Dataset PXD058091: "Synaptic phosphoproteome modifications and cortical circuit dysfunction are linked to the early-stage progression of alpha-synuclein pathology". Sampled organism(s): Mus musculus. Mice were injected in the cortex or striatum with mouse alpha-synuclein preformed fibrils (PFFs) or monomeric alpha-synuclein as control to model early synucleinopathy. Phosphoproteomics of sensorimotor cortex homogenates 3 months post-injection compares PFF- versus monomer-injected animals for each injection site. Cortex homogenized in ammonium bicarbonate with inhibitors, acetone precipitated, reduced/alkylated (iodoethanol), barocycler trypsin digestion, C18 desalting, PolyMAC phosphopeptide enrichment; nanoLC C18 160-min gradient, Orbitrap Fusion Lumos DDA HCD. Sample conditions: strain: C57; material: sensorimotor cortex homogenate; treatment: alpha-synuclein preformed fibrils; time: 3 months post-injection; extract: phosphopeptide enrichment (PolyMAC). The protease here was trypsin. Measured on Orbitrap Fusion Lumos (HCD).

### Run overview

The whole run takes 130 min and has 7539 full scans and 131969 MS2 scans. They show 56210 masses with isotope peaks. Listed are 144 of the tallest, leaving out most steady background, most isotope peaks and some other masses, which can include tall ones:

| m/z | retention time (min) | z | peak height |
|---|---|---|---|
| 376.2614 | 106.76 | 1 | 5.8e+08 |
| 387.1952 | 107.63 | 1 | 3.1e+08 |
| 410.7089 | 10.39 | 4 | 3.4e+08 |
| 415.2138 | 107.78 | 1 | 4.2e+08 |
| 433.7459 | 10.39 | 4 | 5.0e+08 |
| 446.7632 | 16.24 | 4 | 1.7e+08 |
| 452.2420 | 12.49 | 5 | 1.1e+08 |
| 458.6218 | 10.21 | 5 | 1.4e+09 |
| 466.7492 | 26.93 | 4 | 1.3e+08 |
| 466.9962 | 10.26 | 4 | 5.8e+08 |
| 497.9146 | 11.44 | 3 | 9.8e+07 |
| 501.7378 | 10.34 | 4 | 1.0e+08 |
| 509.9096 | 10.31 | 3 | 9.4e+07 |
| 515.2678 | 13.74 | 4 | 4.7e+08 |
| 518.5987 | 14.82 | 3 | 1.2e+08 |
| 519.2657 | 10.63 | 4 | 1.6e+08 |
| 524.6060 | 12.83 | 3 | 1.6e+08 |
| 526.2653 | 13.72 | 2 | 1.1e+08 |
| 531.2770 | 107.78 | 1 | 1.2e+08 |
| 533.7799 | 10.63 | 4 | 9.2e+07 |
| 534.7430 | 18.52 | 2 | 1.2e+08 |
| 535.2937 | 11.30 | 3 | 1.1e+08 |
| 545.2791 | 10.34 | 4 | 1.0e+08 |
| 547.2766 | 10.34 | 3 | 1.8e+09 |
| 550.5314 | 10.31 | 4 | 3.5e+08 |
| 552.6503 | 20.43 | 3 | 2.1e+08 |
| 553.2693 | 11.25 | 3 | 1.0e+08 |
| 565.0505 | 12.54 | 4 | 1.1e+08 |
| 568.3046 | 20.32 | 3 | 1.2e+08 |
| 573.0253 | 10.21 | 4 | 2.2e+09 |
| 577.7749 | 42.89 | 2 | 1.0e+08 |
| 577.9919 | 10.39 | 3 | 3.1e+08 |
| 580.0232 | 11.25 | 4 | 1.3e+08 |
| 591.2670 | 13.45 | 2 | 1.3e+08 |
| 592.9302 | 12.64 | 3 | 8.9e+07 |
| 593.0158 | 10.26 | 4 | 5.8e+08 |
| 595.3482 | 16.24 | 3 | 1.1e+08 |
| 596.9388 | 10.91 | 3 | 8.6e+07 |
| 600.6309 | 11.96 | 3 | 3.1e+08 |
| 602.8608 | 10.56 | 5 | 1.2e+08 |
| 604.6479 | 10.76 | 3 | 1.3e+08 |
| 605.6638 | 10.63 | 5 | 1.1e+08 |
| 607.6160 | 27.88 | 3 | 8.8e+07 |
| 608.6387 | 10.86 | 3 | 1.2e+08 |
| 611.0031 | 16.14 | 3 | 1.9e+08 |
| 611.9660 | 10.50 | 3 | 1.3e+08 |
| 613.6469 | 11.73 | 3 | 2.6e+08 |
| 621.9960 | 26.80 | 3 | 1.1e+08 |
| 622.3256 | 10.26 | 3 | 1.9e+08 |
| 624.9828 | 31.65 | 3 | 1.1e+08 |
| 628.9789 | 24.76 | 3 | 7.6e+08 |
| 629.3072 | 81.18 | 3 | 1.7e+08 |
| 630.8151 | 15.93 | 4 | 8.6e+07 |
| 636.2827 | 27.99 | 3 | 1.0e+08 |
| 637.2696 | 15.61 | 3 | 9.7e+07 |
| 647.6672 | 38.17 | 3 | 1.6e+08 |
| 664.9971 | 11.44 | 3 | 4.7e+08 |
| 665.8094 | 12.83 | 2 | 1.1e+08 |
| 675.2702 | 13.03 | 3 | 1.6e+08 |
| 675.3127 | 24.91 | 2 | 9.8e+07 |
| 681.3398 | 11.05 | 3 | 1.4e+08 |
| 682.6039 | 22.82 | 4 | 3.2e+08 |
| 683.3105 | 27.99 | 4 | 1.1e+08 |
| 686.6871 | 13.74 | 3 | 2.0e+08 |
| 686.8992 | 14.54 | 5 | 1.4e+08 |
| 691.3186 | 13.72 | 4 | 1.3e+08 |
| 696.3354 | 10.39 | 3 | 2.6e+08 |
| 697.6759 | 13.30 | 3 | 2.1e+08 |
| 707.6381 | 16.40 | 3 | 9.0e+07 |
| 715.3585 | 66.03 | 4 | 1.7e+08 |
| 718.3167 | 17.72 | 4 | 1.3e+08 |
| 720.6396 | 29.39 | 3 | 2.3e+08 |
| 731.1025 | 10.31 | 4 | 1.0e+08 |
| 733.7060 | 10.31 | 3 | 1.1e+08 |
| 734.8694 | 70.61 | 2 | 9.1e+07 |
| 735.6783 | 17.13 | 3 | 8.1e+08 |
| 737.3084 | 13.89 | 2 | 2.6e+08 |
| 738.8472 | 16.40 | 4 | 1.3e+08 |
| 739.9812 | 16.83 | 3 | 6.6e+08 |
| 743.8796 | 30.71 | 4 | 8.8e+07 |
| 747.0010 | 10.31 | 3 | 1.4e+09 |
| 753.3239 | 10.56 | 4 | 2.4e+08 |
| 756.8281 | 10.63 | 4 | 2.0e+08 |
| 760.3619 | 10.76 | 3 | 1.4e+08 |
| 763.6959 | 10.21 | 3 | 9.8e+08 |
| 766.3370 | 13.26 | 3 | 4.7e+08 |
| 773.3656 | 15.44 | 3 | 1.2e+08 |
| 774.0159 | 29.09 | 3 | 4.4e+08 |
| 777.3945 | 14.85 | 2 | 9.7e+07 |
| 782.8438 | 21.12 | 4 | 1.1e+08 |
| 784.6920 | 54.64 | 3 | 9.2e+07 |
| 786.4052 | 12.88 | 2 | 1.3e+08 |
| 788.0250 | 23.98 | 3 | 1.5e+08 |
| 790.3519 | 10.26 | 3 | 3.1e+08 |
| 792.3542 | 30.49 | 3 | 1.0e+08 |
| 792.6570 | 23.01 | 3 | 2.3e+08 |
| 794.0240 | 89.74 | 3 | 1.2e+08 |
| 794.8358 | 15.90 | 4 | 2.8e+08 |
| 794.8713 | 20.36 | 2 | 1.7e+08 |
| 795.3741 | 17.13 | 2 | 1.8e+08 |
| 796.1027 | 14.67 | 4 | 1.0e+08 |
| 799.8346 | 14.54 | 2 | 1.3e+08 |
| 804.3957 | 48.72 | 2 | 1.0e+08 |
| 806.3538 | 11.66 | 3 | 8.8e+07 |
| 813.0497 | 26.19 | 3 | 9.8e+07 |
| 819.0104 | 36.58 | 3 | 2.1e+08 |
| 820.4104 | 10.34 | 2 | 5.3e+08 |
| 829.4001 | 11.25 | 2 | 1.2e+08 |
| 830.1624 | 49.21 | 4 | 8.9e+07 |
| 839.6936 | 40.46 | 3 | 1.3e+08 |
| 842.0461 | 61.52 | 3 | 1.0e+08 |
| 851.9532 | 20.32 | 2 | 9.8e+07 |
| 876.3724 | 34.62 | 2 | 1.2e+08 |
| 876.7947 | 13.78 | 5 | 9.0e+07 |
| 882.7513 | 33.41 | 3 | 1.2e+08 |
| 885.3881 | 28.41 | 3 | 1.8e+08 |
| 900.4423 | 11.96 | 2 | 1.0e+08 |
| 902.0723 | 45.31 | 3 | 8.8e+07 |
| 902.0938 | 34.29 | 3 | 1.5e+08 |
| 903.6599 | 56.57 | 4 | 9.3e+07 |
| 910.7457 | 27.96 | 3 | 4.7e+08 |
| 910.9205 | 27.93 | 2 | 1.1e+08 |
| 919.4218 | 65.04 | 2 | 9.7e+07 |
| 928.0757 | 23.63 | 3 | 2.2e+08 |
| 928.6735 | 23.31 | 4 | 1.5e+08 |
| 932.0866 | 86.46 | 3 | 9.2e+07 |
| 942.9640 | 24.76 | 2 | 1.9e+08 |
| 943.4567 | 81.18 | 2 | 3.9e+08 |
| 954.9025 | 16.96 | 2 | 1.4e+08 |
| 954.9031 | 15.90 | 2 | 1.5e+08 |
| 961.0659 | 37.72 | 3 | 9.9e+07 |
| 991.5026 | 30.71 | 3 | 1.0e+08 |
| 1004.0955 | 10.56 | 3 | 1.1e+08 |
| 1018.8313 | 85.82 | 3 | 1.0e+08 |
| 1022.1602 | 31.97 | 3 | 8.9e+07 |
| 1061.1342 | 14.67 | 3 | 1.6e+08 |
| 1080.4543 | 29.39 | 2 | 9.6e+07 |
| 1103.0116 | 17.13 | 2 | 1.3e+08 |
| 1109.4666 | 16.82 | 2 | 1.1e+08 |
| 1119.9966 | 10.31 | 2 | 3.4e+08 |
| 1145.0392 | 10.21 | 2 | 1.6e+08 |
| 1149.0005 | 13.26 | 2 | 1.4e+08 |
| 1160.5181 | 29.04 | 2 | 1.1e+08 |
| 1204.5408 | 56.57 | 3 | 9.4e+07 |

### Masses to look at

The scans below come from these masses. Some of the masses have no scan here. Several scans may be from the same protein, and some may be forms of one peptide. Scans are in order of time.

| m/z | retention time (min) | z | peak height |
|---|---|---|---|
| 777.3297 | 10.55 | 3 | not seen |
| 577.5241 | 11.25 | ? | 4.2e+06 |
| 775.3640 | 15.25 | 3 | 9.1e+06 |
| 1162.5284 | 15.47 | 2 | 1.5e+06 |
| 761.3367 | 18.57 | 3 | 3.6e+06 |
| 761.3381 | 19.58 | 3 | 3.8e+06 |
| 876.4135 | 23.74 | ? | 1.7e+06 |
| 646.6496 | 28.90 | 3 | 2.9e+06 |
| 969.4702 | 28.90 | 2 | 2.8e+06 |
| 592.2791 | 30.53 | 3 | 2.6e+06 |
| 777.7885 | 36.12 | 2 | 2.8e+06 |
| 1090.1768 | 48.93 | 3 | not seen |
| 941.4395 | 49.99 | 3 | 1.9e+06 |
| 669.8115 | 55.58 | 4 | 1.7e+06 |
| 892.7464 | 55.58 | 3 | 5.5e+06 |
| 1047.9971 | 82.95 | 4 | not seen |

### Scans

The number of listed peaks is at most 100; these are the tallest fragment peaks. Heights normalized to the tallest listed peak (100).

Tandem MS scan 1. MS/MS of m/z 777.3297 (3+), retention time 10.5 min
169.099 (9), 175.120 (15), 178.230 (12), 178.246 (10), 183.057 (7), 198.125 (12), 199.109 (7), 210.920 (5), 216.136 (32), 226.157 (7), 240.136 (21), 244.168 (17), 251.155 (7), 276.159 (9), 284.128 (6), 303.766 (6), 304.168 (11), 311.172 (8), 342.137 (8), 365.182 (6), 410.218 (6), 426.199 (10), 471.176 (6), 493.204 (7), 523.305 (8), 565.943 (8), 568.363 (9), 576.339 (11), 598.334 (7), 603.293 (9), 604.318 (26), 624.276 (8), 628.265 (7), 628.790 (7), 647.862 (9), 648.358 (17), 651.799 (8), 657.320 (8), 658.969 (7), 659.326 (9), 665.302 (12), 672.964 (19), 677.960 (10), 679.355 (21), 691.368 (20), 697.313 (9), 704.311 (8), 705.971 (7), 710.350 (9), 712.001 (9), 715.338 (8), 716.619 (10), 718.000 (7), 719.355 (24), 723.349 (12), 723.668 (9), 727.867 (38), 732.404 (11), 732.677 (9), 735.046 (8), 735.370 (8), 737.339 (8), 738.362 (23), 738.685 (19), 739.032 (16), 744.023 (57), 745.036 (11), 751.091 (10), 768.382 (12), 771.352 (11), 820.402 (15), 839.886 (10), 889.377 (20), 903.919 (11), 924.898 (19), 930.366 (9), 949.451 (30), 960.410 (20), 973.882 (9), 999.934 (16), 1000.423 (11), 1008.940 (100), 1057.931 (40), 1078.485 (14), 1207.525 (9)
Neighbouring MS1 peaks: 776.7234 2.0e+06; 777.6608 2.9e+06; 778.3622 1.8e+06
Sequence: SKPAAADS(+79.97)EGEEEEEDTAKEK [almost certain, 99%]
Fragment ions: 1008.940 y19-98^2, 1057.931 y19^2, 216.136 b2, 949.451 y8, 240.136 int(PAA), 691.368 y6, 960.410 y18-98^2, 889.377 y16-98^2, 924.898 y17-98^2, 820.402 y7, 1078.485 y9, 198.125 b2-18, 576.339 y5, 426.199 int(PAAAD), 973.882 y17^2, 1207.525 y10, 276.159 y2, 710.350 b8-98, 697.313 y12^2, 311.172 int(PAAA), 199.109 b2-17

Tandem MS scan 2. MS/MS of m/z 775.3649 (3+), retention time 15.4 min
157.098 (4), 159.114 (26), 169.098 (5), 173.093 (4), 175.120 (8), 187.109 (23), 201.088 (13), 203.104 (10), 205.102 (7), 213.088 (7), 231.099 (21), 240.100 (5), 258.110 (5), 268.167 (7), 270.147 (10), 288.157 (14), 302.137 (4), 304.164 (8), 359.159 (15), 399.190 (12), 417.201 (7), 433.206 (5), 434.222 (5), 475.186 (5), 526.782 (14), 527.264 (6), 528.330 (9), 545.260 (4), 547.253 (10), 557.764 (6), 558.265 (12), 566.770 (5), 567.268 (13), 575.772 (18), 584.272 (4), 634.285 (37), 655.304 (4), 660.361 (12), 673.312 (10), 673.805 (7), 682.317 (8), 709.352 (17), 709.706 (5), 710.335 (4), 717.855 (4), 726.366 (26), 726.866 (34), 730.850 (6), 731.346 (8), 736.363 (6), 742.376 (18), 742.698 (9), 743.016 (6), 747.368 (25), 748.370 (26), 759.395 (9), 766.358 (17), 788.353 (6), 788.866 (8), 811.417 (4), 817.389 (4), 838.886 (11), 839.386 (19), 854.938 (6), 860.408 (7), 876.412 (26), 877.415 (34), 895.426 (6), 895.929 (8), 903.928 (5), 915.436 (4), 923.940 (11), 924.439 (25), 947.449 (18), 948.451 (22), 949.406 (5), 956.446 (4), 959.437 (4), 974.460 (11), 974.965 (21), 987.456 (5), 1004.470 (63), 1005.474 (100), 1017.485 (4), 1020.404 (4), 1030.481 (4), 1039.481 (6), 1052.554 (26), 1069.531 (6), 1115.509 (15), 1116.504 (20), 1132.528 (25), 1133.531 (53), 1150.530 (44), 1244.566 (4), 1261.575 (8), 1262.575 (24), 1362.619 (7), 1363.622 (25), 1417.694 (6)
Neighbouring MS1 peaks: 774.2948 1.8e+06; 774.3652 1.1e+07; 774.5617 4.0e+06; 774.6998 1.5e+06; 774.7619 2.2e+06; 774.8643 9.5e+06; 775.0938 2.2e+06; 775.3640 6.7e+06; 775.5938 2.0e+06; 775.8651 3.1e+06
Sequence: AETSESSGSAPAVPEASAS(+79.97)PKQR [highly likely, 85%]; alternatively AETSESSGSAPAVPEAS(+79.97)ASPKQR [less likely, 5%]
The peaks do not settle the modification site.
Fragment ions (top candidate): 1150.530 y10, 1052.554 y10-98, 1132.528 y10-18, 924.439 y8, 575.772 y10^2, 766.358 y6, 709.352 y13^2, 359.159 int(EASA), 526.782 y10-98^2, 201.088 b2, 660.361 y13-98^2, 528.330 y4, 742.698 precursor-98^3, 175.120 y1, 895.929 y18-17^2 13C, 860.408 y17^2, 268.167 int(PAV), 1417.694 y13, 895.426 y18-17^2, 854.938 y18-98^2, 736.363 y14-17^2, 903.928 y18^2, 566.770 y10-18^2, 173.093 a2, 811.417 y17-98^2, 302.137 b3, 959.437 y19-18^2
Likely interfering peptide: SVTEQGAELSNEER, 2+, precursor 774.87. Ions: 187.109 b2, 288.157 b3, 304.164 y2, 417.201 b4, 433.206 y3, 545.260 b5, 547.253 y4, 634.285 y5, 747.368 y6, 876.412 y7, 947.449 y8, 1004.470 y9, 1261.575 y11, 1362.619 y12

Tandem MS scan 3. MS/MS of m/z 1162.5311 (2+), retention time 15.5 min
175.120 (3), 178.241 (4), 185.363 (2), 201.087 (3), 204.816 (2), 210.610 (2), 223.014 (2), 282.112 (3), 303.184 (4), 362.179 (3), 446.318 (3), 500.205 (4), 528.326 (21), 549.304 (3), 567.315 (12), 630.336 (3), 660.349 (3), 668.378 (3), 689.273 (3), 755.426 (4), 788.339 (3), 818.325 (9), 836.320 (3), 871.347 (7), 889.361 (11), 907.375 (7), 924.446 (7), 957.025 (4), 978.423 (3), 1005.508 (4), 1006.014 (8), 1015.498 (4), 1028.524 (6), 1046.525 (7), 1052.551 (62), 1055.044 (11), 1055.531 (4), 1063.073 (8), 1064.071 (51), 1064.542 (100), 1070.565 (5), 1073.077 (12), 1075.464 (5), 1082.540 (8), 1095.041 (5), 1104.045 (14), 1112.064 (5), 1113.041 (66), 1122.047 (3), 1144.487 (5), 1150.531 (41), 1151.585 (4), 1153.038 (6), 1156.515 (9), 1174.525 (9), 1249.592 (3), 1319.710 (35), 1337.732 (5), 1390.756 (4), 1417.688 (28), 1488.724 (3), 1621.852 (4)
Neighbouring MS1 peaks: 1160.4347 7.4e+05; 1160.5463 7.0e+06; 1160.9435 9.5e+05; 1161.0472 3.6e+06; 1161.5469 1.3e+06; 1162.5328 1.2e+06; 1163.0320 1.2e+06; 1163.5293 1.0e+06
The same neutral mass as scan 2, at another charge and at about the same time. The peaks in common include that scan's b2, y1, y4, y8, y10 and y13.
Sequence: AETSESSGSAPAVPEASAS(+79.97)PKQR [highly likely, 95%]
Fragment ions: 1052.551 y10-98, 1150.531 y10, 1319.710 y13-98, 1417.688 y13, 528.326 y4, 889.361 b10-18, 1156.515 b13-18, 818.325 b9-18, 1174.525 b13, 907.375 b10, 924.446 y8, 1075.464 b12, 755.426 y7-98, 1390.756 y14-98, 1621.852 y17-98, 500.205 b5-18, 1488.724 y14, 1249.592 y11, 668.378 y6-98, 836.320 b9, 175.120 y1, 660.349 y13-98^2, 201.087 b2

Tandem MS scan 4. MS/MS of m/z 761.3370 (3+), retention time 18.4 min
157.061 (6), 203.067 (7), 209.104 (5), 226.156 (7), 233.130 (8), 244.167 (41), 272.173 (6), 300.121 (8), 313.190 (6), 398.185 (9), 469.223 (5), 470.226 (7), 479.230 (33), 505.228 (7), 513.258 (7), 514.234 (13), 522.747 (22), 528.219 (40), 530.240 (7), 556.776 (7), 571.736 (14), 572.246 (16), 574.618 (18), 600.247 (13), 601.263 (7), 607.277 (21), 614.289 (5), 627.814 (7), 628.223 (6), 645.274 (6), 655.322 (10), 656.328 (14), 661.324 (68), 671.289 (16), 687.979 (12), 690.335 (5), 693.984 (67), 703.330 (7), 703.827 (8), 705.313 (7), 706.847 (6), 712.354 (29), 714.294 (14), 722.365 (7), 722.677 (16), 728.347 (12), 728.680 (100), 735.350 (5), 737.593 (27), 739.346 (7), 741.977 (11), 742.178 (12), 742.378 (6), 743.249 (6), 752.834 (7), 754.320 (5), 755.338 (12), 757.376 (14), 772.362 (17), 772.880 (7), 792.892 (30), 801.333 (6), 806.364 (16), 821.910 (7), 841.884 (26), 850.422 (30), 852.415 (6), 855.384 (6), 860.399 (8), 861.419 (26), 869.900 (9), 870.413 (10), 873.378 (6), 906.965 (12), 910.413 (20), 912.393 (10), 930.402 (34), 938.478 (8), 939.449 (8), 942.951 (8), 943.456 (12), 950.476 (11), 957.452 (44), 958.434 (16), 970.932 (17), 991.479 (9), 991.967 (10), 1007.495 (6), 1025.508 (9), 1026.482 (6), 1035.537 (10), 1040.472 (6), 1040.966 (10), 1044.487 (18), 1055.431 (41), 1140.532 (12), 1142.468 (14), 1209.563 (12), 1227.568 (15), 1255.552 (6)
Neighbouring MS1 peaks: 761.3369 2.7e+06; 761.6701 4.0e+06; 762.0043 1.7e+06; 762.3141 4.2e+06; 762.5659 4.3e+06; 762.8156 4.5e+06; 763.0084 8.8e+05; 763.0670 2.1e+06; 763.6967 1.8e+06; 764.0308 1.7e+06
Sequence: SDPYHATTGPLSPSKDC(+57.02)GS(+79.97)PK [almost certain, 99%]
Fragment ions: 728.680 precursor-98^3, 693.984 y19^3, 957.452 y9-98, 1055.431 y9, 244.167 y2, 528.219 y9^2, 930.402 b9, 479.230 y9-98^2, 792.892 y16-98^2, 841.884 y16^2, 861.419 y17-98^2, 522.747 y10-98^2, 910.413 y17^2, 1044.487 y10-98, 970.932 b19-98^2, 671.289 b6, 806.364 y15^2, 1227.568 b12, 571.736 y10^2, 1142.468 y10, 757.376 y15-98^2, 656.328 y13-98^2, 600.247 b5, 514.234 b10^2, 943.456 y18-98^2 13C, 1140.532 b11, 1209.563 b12-18, 755.338 precursor-18^3, 1040.966 y19^2 13C, 912.393 b9-18, 991.479 y19-98^2, 398.185 int(PYH), 860.399 y8-98, 942.951 y18-98^2, 300.121 b3, 627.814 y12-98^2, 705.313 y13^2, 505.228 b10-18^2, 530.240 y5-98, 203.067 b2, 226.156 y2-18, 706.847 y14-98^2, 1255.552 y11, 628.223 y5, 855.384 b8-18, 743.249 y6, 645.274 y6-98, 1040.472 y19^2, 873.378 b8, 313.190 y3-98, 614.289 b12^2, 469.223 int(PYHA), 209.104 int(HA), 754.320 b7-18

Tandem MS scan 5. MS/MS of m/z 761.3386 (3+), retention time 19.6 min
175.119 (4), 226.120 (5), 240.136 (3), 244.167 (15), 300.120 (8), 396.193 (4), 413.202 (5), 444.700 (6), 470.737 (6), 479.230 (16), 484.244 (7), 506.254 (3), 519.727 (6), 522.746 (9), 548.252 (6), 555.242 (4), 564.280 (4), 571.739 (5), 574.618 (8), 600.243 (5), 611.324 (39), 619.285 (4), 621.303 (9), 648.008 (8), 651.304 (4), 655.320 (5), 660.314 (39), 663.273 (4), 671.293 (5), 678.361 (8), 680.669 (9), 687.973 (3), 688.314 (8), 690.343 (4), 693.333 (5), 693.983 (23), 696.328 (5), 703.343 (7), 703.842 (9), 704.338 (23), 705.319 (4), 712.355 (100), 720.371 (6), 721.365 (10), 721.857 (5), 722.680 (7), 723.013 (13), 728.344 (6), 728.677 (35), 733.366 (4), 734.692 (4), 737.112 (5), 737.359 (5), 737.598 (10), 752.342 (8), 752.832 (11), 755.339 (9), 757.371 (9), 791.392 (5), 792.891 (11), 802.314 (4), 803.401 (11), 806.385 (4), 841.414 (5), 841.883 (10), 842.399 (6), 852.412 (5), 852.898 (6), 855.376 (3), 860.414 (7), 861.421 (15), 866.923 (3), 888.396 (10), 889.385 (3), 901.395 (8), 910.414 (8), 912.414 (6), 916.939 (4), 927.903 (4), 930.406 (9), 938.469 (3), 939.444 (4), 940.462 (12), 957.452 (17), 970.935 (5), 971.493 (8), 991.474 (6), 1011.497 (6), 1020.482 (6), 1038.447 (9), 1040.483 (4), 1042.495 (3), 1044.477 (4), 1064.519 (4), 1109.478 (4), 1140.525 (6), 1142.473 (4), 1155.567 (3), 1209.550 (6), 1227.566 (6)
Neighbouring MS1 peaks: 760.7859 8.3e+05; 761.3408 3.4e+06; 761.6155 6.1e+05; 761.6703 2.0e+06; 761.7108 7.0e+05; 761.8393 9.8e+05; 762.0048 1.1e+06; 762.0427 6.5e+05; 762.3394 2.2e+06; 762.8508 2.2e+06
The same precursor as scan 4. A modification may sit on another residue here, which would move the fragments between the two sites. The peaks in common include that scan's y2, y10, y10^2, y13^2, y16^2, y17^2, y19^2 and y19^3.
Sequence: SDPYHATTGPLSPS(+79.97)KDC(+57.02)GSPK [almost certain, 98%]
Fragment ions: 728.677 precursor-98^3, 693.983 y19^3, 957.452 y9-98, 479.230 y9-98^2, 244.167 y2, 861.421 y17-98^2, 792.891 y16-98^2, 841.883 y16^2, 755.339 precursor-18^3, 522.746 y10-98^2, 930.406 b9, 757.371 y15-98^2, 910.414 y17^2, 901.395 y17-18^2, 300.120 b3, 860.414 y8-98, 991.474 y19-98^2, 1227.566 b12, 548.252 y5, 1209.550 b12-18, 1140.525 b11, 671.293 b6, 600.243 b5, 571.739 y10^2, 791.392 y7, 970.935 b19-98^2, 705.319 y13^2, 619.285 y11-18^2, 1142.473 y10, 663.273 y6, 1040.483 y19^2, 1044.477 y10-98, 396.193 y7^2, 855.376 b8-18

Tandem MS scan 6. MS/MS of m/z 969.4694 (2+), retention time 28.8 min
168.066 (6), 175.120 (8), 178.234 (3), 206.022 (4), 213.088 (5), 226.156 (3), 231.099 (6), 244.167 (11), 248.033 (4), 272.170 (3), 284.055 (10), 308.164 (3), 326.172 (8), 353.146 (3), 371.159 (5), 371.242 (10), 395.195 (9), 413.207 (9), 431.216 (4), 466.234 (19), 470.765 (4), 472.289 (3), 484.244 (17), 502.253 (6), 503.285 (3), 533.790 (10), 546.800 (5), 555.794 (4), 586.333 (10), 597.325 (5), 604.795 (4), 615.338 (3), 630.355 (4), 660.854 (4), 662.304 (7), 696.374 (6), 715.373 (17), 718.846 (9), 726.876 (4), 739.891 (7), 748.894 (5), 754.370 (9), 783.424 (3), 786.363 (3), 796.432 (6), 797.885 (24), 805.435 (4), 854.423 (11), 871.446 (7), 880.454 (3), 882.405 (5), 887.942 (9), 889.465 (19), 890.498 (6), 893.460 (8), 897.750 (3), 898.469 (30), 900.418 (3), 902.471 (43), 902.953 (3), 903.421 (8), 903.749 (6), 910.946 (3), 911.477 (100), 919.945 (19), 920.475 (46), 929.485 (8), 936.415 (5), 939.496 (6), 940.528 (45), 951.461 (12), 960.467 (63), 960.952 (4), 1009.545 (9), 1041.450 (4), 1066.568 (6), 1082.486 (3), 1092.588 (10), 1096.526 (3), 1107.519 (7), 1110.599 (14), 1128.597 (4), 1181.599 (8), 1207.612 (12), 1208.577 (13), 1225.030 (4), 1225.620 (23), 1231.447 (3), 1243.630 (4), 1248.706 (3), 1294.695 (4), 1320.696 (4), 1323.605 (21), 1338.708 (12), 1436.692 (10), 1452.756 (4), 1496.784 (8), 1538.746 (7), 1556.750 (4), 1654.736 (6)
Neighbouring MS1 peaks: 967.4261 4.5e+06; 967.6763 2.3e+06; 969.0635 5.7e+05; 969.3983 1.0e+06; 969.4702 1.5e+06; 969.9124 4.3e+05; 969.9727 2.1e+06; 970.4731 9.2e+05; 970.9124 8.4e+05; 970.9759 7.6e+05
Sequence: ETISAIDTS(+79.97)PKENTPVR [almost certain, 99%]
Fragment ions: 960.467 precursor-18^2, 920.475 precursor-98^2, 940.528 y8, 797.885 y14^2, 1225.620 y11-98, 1323.605 y11, 484.244 b5-18, 715.373 y6, 1110.599 y10-98, 1208.577 y10, 1338.708 y12-98, 854.423 y15^2, 371.242 y3, 586.333 y5, 1436.692 y12, 1009.545 y9-98, 413.207 b4-18, 754.370 y13^2, 718.846 y12^2, 326.172 b3-18, 175.120 y1, 1496.784 y14-98, 662.304 y11^2, 1107.519 y9, 502.253 b5, 231.099 b2, 597.325 b6-18, 748.894 y14-98^2, 882.405 b16^2, 213.088 b2-18, 805.435 y15-98^2, 604.795 y10^2, 960.952 precursor-17^2, 431.216 b4, 555.794 y10-98^2, 470.765 y8^2, 472.289 y4, 615.338 b6, 226.156 int(PK)

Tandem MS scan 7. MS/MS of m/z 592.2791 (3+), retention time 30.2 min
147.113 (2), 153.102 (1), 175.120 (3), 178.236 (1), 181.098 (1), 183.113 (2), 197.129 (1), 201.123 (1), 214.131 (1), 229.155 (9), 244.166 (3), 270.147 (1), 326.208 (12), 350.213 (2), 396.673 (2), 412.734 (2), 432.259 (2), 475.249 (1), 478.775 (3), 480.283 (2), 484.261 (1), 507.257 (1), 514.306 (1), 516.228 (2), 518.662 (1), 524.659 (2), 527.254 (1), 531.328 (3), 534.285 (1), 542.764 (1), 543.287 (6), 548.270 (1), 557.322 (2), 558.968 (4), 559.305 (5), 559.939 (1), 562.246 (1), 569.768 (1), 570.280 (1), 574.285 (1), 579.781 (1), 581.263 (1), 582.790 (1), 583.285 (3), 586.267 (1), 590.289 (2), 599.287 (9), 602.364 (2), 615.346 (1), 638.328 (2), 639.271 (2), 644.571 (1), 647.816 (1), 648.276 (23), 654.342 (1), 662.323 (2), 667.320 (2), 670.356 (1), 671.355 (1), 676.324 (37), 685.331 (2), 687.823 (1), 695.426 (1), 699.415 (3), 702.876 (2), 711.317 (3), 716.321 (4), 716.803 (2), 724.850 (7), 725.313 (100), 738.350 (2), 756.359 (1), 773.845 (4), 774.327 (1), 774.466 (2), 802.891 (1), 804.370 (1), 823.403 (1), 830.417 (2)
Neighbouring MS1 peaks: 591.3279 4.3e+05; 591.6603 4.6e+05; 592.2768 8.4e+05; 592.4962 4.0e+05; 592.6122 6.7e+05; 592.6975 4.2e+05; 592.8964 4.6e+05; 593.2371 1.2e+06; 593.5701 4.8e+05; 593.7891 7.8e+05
Sequence: RGSQES(+79.97)ELRGDPGPPL [more likely than not, 65%]; alternatively RGS(+79.97)QESELRGDPGPPL [less likely, 25%]
The peaks do not settle the modification site.
Fragment ions (top candidate): 725.313 b13^2, 676.324 b13-98^2, 648.276 b11^2, 326.208 y3, 599.287 b11-98^2, 229.155 y2, 724.850 b14-98^2, 773.845 b14^2, 639.271 b11-18^2, 716.803 b13-17^2, 480.283 y5, 647.816 b12-98^2, 562.246 b9^2, 214.131 b2

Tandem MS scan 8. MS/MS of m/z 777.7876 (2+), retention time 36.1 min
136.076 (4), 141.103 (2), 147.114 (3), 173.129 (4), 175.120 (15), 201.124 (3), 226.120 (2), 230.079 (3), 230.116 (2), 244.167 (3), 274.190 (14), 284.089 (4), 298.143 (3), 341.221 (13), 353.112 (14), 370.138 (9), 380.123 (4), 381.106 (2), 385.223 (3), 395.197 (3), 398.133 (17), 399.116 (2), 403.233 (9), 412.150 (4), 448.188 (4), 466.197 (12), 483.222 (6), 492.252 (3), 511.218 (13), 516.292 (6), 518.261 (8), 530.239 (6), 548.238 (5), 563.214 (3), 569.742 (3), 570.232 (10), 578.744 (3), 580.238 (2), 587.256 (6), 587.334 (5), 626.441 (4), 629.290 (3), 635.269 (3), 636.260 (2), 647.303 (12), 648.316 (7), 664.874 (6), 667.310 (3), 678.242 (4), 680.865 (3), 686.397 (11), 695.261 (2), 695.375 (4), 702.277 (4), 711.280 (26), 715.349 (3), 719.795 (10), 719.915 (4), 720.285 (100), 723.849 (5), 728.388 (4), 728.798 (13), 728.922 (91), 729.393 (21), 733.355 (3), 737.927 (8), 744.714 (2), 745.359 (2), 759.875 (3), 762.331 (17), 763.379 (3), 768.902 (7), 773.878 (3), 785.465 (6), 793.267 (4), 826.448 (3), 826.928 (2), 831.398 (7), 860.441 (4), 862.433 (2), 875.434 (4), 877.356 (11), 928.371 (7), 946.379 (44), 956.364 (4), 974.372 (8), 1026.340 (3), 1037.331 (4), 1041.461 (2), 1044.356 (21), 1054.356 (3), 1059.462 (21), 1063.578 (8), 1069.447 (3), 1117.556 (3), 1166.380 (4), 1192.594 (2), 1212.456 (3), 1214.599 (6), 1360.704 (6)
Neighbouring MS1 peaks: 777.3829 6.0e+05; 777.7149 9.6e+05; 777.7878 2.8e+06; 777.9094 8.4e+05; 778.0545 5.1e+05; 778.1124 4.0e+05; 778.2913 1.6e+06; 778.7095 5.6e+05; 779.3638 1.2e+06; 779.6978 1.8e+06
Sequence: (-17.03)-QGDNIS(+79.97)DDEDEVR [almost certain, 99%]
Fragment ions: 946.379 y8-98, 1044.356 y8, 1059.462 y9-98, 398.133 b4, 762.331 y6, 175.120 y1, 274.190 y2, 728.798 precursor-98^2, 511.218 b5, 647.303 y5, 877.356 y7, 370.138 a4, 403.233 y3, 518.261 y4, 483.222 a5, 530.239 y9-98^2, 587.256 y10-98^2, 284.089 b3, 380.123 b4-18, 629.290 y5-18, 1026.340 y8-18, 385.223 y3-18, 580.238 b6-98, 695.261 b7-98, 381.106 b4-17

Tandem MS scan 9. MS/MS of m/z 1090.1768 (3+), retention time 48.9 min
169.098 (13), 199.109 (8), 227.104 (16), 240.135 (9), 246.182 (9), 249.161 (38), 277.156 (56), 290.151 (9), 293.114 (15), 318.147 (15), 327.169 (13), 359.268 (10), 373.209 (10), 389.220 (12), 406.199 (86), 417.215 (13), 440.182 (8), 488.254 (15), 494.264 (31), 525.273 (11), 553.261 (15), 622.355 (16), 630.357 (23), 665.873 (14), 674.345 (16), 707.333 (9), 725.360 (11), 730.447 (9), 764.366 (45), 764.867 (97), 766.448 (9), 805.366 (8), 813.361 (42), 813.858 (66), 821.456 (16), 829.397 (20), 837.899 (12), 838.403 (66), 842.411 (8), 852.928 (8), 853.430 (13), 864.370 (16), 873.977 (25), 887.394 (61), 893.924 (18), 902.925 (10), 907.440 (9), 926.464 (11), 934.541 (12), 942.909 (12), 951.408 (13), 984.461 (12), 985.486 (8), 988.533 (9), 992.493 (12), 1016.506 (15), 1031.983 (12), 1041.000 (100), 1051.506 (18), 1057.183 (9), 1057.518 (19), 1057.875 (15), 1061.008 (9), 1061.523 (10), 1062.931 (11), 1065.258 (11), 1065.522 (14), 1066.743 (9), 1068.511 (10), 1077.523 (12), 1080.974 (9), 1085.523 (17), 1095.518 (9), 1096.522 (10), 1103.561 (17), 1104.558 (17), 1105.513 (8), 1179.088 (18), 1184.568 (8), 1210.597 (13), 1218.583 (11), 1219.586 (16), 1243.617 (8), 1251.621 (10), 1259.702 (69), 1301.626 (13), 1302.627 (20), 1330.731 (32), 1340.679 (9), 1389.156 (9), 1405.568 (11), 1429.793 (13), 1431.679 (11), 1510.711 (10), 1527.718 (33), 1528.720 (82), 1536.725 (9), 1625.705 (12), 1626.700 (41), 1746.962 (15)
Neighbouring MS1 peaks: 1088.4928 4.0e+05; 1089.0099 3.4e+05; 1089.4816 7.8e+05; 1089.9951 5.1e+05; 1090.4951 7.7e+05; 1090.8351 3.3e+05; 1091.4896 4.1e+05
Sequence: MEGKGDVM(+15.99)ST(+79.97)AC(+57.02)GTPGYVAPEVLAQKPYSK picked at isotope +1 [about even, 55%]; alternatively M(+15.99)EGKGDVMSTAC(+57.02)GT(+79.97)PGYVAPEVLAQKPYSK picked at isotope +1 [less likely, 20%]; alternatively M(+15.99)EGKGDVMST(+79.97)AC(+57.02)GTPGYVAPEVLAQKPYSK picked at isotope +1 [less likely, 10%]
The peaks do not settle the modification site.
Fragment ions (top candidate): 1259.702 y11, 887.394 b9-64, 1330.731 y12, 494.264 y4, 873.977 y16^2, 630.357 y11^2, 1057.518 precursor-98^3 13C, 821.456 y7, 864.370 b8, 622.355 y5, 1746.962 y16, 665.873 y12^2, 1429.793 y13, 951.408 b9, 934.541 y8, 1057.183 precursor-98^3, 199.109 y3^2

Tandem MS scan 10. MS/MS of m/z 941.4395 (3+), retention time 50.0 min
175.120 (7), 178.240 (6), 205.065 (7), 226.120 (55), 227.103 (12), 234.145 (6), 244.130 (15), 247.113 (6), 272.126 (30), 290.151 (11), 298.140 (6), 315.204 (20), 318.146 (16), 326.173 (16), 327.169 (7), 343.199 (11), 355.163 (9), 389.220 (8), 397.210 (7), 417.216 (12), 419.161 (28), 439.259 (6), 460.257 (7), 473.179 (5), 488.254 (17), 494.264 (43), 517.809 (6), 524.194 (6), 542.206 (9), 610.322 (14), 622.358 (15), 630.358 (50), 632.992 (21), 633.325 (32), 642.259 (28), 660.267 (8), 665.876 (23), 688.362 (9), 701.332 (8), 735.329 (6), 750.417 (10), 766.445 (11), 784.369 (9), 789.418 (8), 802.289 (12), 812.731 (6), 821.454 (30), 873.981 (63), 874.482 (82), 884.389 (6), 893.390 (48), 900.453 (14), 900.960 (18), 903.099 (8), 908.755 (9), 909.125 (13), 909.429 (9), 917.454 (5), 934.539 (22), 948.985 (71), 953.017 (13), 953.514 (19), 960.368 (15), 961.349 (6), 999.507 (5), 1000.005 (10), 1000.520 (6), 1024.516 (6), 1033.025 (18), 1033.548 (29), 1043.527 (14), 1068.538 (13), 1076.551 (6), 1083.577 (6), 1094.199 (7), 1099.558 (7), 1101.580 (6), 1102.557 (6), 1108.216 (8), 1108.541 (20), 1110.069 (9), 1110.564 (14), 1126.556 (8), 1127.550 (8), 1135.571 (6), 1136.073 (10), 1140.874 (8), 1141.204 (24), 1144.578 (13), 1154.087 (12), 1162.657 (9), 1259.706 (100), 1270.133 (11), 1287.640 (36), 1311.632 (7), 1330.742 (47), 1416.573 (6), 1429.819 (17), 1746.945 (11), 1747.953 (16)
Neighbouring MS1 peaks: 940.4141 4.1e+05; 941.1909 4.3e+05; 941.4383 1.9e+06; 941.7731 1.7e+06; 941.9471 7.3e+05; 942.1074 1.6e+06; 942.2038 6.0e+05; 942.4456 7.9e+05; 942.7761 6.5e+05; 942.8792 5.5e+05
Sequence: GDVM(+15.99)ST(+79.97)AC(+57.02)GTPGYVAPEVLAQKPYSK [more likely than not, 70%]; alternatively GDVM(+15.99)S(+79.97)TAC(+57.02)GTPGYVAPEVLAQKPYSK [less likely, 25%]
The peaks do not settle the modification site.
Fragment ions (top candidate): 1259.706 y11, 874.482 y16^2 13C, 873.981 y16^2, 630.358 y11^2, 1330.742 y12, 494.264 y4, 272.126 b3, 821.454 y7, 419.161 b4, 665.876 y12^2, 934.539 y8, 953.514 y18^2 13C, 1033.025 y19^2, 1429.819 y13, 488.254 int(PGYVA), 326.173 int(PEV), 1747.953 y16 13C, 318.146 int(PGY), 244.130 a3, 622.358 y5, 1110.564 y21-98^2 13C, 953.017 y18^2, 1068.538 y20^2, 417.216 int(PGYV), 1746.945 y16, 750.417 y6, 1110.069 y21-98^2, 355.163 b4-64, 1162.657 y10, 660.267 b7-98, 389.220 int(KPY), 397.210 y3, 298.140 int(APE), 439.259 int(PEVL), 1024.516 y19-17^2, 234.145 y2

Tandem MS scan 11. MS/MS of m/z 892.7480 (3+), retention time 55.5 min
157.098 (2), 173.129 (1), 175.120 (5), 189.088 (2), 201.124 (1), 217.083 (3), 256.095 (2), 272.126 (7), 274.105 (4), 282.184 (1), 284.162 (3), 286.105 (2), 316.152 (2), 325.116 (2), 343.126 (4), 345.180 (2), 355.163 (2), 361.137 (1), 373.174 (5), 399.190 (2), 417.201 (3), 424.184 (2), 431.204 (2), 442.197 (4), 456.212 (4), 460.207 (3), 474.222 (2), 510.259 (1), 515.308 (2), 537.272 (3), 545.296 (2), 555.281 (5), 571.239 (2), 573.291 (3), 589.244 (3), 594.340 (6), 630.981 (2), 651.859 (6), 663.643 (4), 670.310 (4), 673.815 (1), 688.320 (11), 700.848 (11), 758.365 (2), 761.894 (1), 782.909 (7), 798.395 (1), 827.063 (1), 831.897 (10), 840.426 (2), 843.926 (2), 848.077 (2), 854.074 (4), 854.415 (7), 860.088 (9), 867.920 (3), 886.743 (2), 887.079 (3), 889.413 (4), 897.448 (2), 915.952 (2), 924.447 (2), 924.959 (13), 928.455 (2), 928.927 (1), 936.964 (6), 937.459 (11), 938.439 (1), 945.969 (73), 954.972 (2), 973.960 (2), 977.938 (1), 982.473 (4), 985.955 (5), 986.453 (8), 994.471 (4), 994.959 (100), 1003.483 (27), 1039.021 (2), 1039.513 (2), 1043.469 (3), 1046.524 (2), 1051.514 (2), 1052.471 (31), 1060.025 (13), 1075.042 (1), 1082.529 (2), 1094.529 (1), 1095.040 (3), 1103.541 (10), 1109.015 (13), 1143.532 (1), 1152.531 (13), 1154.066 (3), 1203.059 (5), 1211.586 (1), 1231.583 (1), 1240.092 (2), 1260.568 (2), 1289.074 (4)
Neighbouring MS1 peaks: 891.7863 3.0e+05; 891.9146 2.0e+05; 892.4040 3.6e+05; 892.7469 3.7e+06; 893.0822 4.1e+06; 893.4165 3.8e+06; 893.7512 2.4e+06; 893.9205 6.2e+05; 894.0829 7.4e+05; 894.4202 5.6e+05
Sequence: VGDTSLDPNDFDFTVTGRGS(+79.97)PSRR [highly likely, 85%]; alternatively VGDTSLDPNDFDFTVT(+79.97)GRGSPSRR [less likely, 5%]; alternatively VGDTSLDPNDFDFT(+79.97)VTGRGSPSRR [less likely, 5%]
The peaks do not settle the modification site.
Fragment ions (top candidate): 994.959 y17^2, 945.969 y17-98^2, 1052.471 y18^2, 1003.483 y18-98^2, 1060.025 y19-98^2, 1152.531 y20^2, 1109.015 y19^2, 700.848 y12^2, 688.320 b7, 831.897 y14^2, 1103.541 y20-98^2, 860.088 precursor-98^3, 986.453 y17-17^2, 782.909 y14-98^2, 272.126 b3, 651.859 y12-98^2, 373.174 b4, 175.120 y1, 1203.059 y21^2, 985.955 y17-18^2, 555.281 b6-18, 670.310 b7-18, 889.413 y15^2, 274.105 int(GDT), 442.197 b5-18, 1289.074 y23^2, 460.207 b5, 217.083 int(DT), 887.079 precursor-18^3 13C, 1154.066 y21-98^2, 1043.469 y18-18^2, 417.201 int(DTSL), 573.291 b6, 1240.092 y23-98^2, 355.163 b4-18, 316.152 int(SLD), 189.088 int(TS), 840.426 y15-98^2, 897.448 y16-98^2, 545.296 a6, 157.098 b2, 345.180 a4, 758.365 y13^2, 1260.568 y22^2, 256.095 int(GDT-18), 886.743 precursor-18^3, 515.308 y4, 201.124 int(SL), 1143.532 y20-18^2, 173.129 int(SL-28), 1211.586 y22-98^2, 361.137 int(GDTS)

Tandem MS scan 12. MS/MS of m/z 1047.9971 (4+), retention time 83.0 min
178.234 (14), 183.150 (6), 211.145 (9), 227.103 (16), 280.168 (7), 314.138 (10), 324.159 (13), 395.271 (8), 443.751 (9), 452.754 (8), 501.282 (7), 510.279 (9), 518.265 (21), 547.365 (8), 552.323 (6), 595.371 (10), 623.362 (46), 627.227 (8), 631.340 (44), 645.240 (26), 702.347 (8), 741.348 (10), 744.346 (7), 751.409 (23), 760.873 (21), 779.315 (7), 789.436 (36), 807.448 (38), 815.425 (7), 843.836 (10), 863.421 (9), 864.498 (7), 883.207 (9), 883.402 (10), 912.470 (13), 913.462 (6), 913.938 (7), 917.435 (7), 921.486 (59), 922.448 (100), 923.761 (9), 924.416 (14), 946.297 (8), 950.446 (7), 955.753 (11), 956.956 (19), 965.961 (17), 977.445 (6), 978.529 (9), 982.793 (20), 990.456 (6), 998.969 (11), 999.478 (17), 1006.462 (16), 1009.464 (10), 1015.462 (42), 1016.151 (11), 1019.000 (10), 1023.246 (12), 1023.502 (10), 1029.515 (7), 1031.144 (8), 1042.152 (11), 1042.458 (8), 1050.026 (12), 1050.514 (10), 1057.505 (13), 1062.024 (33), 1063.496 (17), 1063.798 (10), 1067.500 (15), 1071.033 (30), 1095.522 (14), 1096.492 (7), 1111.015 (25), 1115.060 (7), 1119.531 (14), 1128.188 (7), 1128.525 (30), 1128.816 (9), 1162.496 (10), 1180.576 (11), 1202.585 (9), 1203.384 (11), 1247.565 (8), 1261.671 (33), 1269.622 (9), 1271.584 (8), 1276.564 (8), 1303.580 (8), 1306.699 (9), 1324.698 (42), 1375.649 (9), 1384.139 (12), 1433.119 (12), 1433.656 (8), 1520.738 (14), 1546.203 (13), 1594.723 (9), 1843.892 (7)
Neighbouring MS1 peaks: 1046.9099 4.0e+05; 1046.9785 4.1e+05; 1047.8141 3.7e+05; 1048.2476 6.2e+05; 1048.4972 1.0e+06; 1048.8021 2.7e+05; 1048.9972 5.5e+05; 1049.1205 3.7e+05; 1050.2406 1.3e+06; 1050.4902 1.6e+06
Sequence: APMPLLPSPPPPEPESSEDPIS(+79.97)PPEPQDLSSSIC(+57.02)KEEK [highly likely, 90%]
Fragment ions: 922.448 y16^2, 623.362 b6, 1324.698 b13, 807.448 b8, 789.436 b8-18, 1062.024 y19-98^2, 645.240 int(PESSED), 1111.015 y19^2, 518.265 int(PPPPE), 760.873 y13^2, 956.956 y17-98^2, 1067.500 y9, 1119.531 y20-98^2, 1520.738 y13, 1546.203 y27^2, 324.159 int(PPE), 1433.119 y25^2, 1384.139 y25-98^2, 1180.576 y10, 955.753 y25^3, 314.138 int(PES), 1023.502 precursor-98^4, 595.371 a6, 1594.723 y28^2, 510.279 b5, 1306.699 b13-18, 1276.564 y22^2, 1843.892 y16, 913.938 y16-17^2, 1128.188 y30^3, 552.323 int(PMPLL)

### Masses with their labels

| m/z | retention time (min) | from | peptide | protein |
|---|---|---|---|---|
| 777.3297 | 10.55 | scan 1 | SKPAAADS(+79.97)EGEEEEEDTAKEK | Abcf1 |
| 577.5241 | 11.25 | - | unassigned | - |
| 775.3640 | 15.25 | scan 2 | AETSESSGSAPAVPEASAS(+79.97)PKQR (site uncertain) | Mecp2 |
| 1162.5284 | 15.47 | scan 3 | AETSESSGSAPAVPEASAS(+79.97)PKQR | Mecp2 |
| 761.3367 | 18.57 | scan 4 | SDPYHATTGPLSPSKDC(+57.02)GS(+79.97)PK | Gja1 |
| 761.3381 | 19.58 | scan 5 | SDPYHATTGPLSPS(+79.97)KDC(+57.02)GSPK | Gja1 |
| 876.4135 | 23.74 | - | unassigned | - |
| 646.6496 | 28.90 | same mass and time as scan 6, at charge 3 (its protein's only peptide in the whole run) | ETISAIDTS(+79.97)PKENTPVR | Shisa6 (rests on one peptide) |
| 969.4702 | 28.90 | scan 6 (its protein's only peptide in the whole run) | ETISAIDTS(+79.97)PKENTPVR | Shisa6 (rests on one peptide) |
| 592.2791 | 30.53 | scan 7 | RGSQES(+79.97)ELRGDPGPPL (site uncertain) | Camk1d |
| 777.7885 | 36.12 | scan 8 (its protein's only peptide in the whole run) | (-17.03)-QGDNIS(+79.97)DDEDEVR | Stx4 (rests on one peptide) |
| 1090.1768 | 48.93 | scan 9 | MEGKGDVM(+15.99)ST(+79.97)AC(+57.02)GTPGYVAPEVLAQKPYSK picked at isotope +1 (site uncertain) | Camk1d |
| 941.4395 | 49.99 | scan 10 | GDVM(+15.99)ST(+79.97)AC(+57.02)GTPGYVAPEVLAQKPYSK (site uncertain) | Camk1d |
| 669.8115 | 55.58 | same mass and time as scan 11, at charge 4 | VGDTSLDPNDFDFTVTGRGS(+79.97)PSRR (site uncertain) | Mecp2 |
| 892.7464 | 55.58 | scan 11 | VGDTSLDPNDFDFTVTGRGS(+79.97)PSRR (site uncertain) | Mecp2 |
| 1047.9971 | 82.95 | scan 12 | APMPLLPSPPPPEPESSEDPIS(+79.97)PPEPQDLSSSIC(+57.02)KEEK | Mecp2 |

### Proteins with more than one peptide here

- Scans 2, 3, 11 and 12: 3 peptides of Methyl-CpG-binding protein 2 (Mecp2, Q9Z2D6). These scans cover residues 62-84, 145-168 and 378-415 of its 484 residues.
- Scans 7, 9 and 10: 3 peptides of calcium/calmodulin-dependent protein kinase (Camk1d, Q3UH04). These scans cover residues 171-200 and 347-362 of its 362 residues.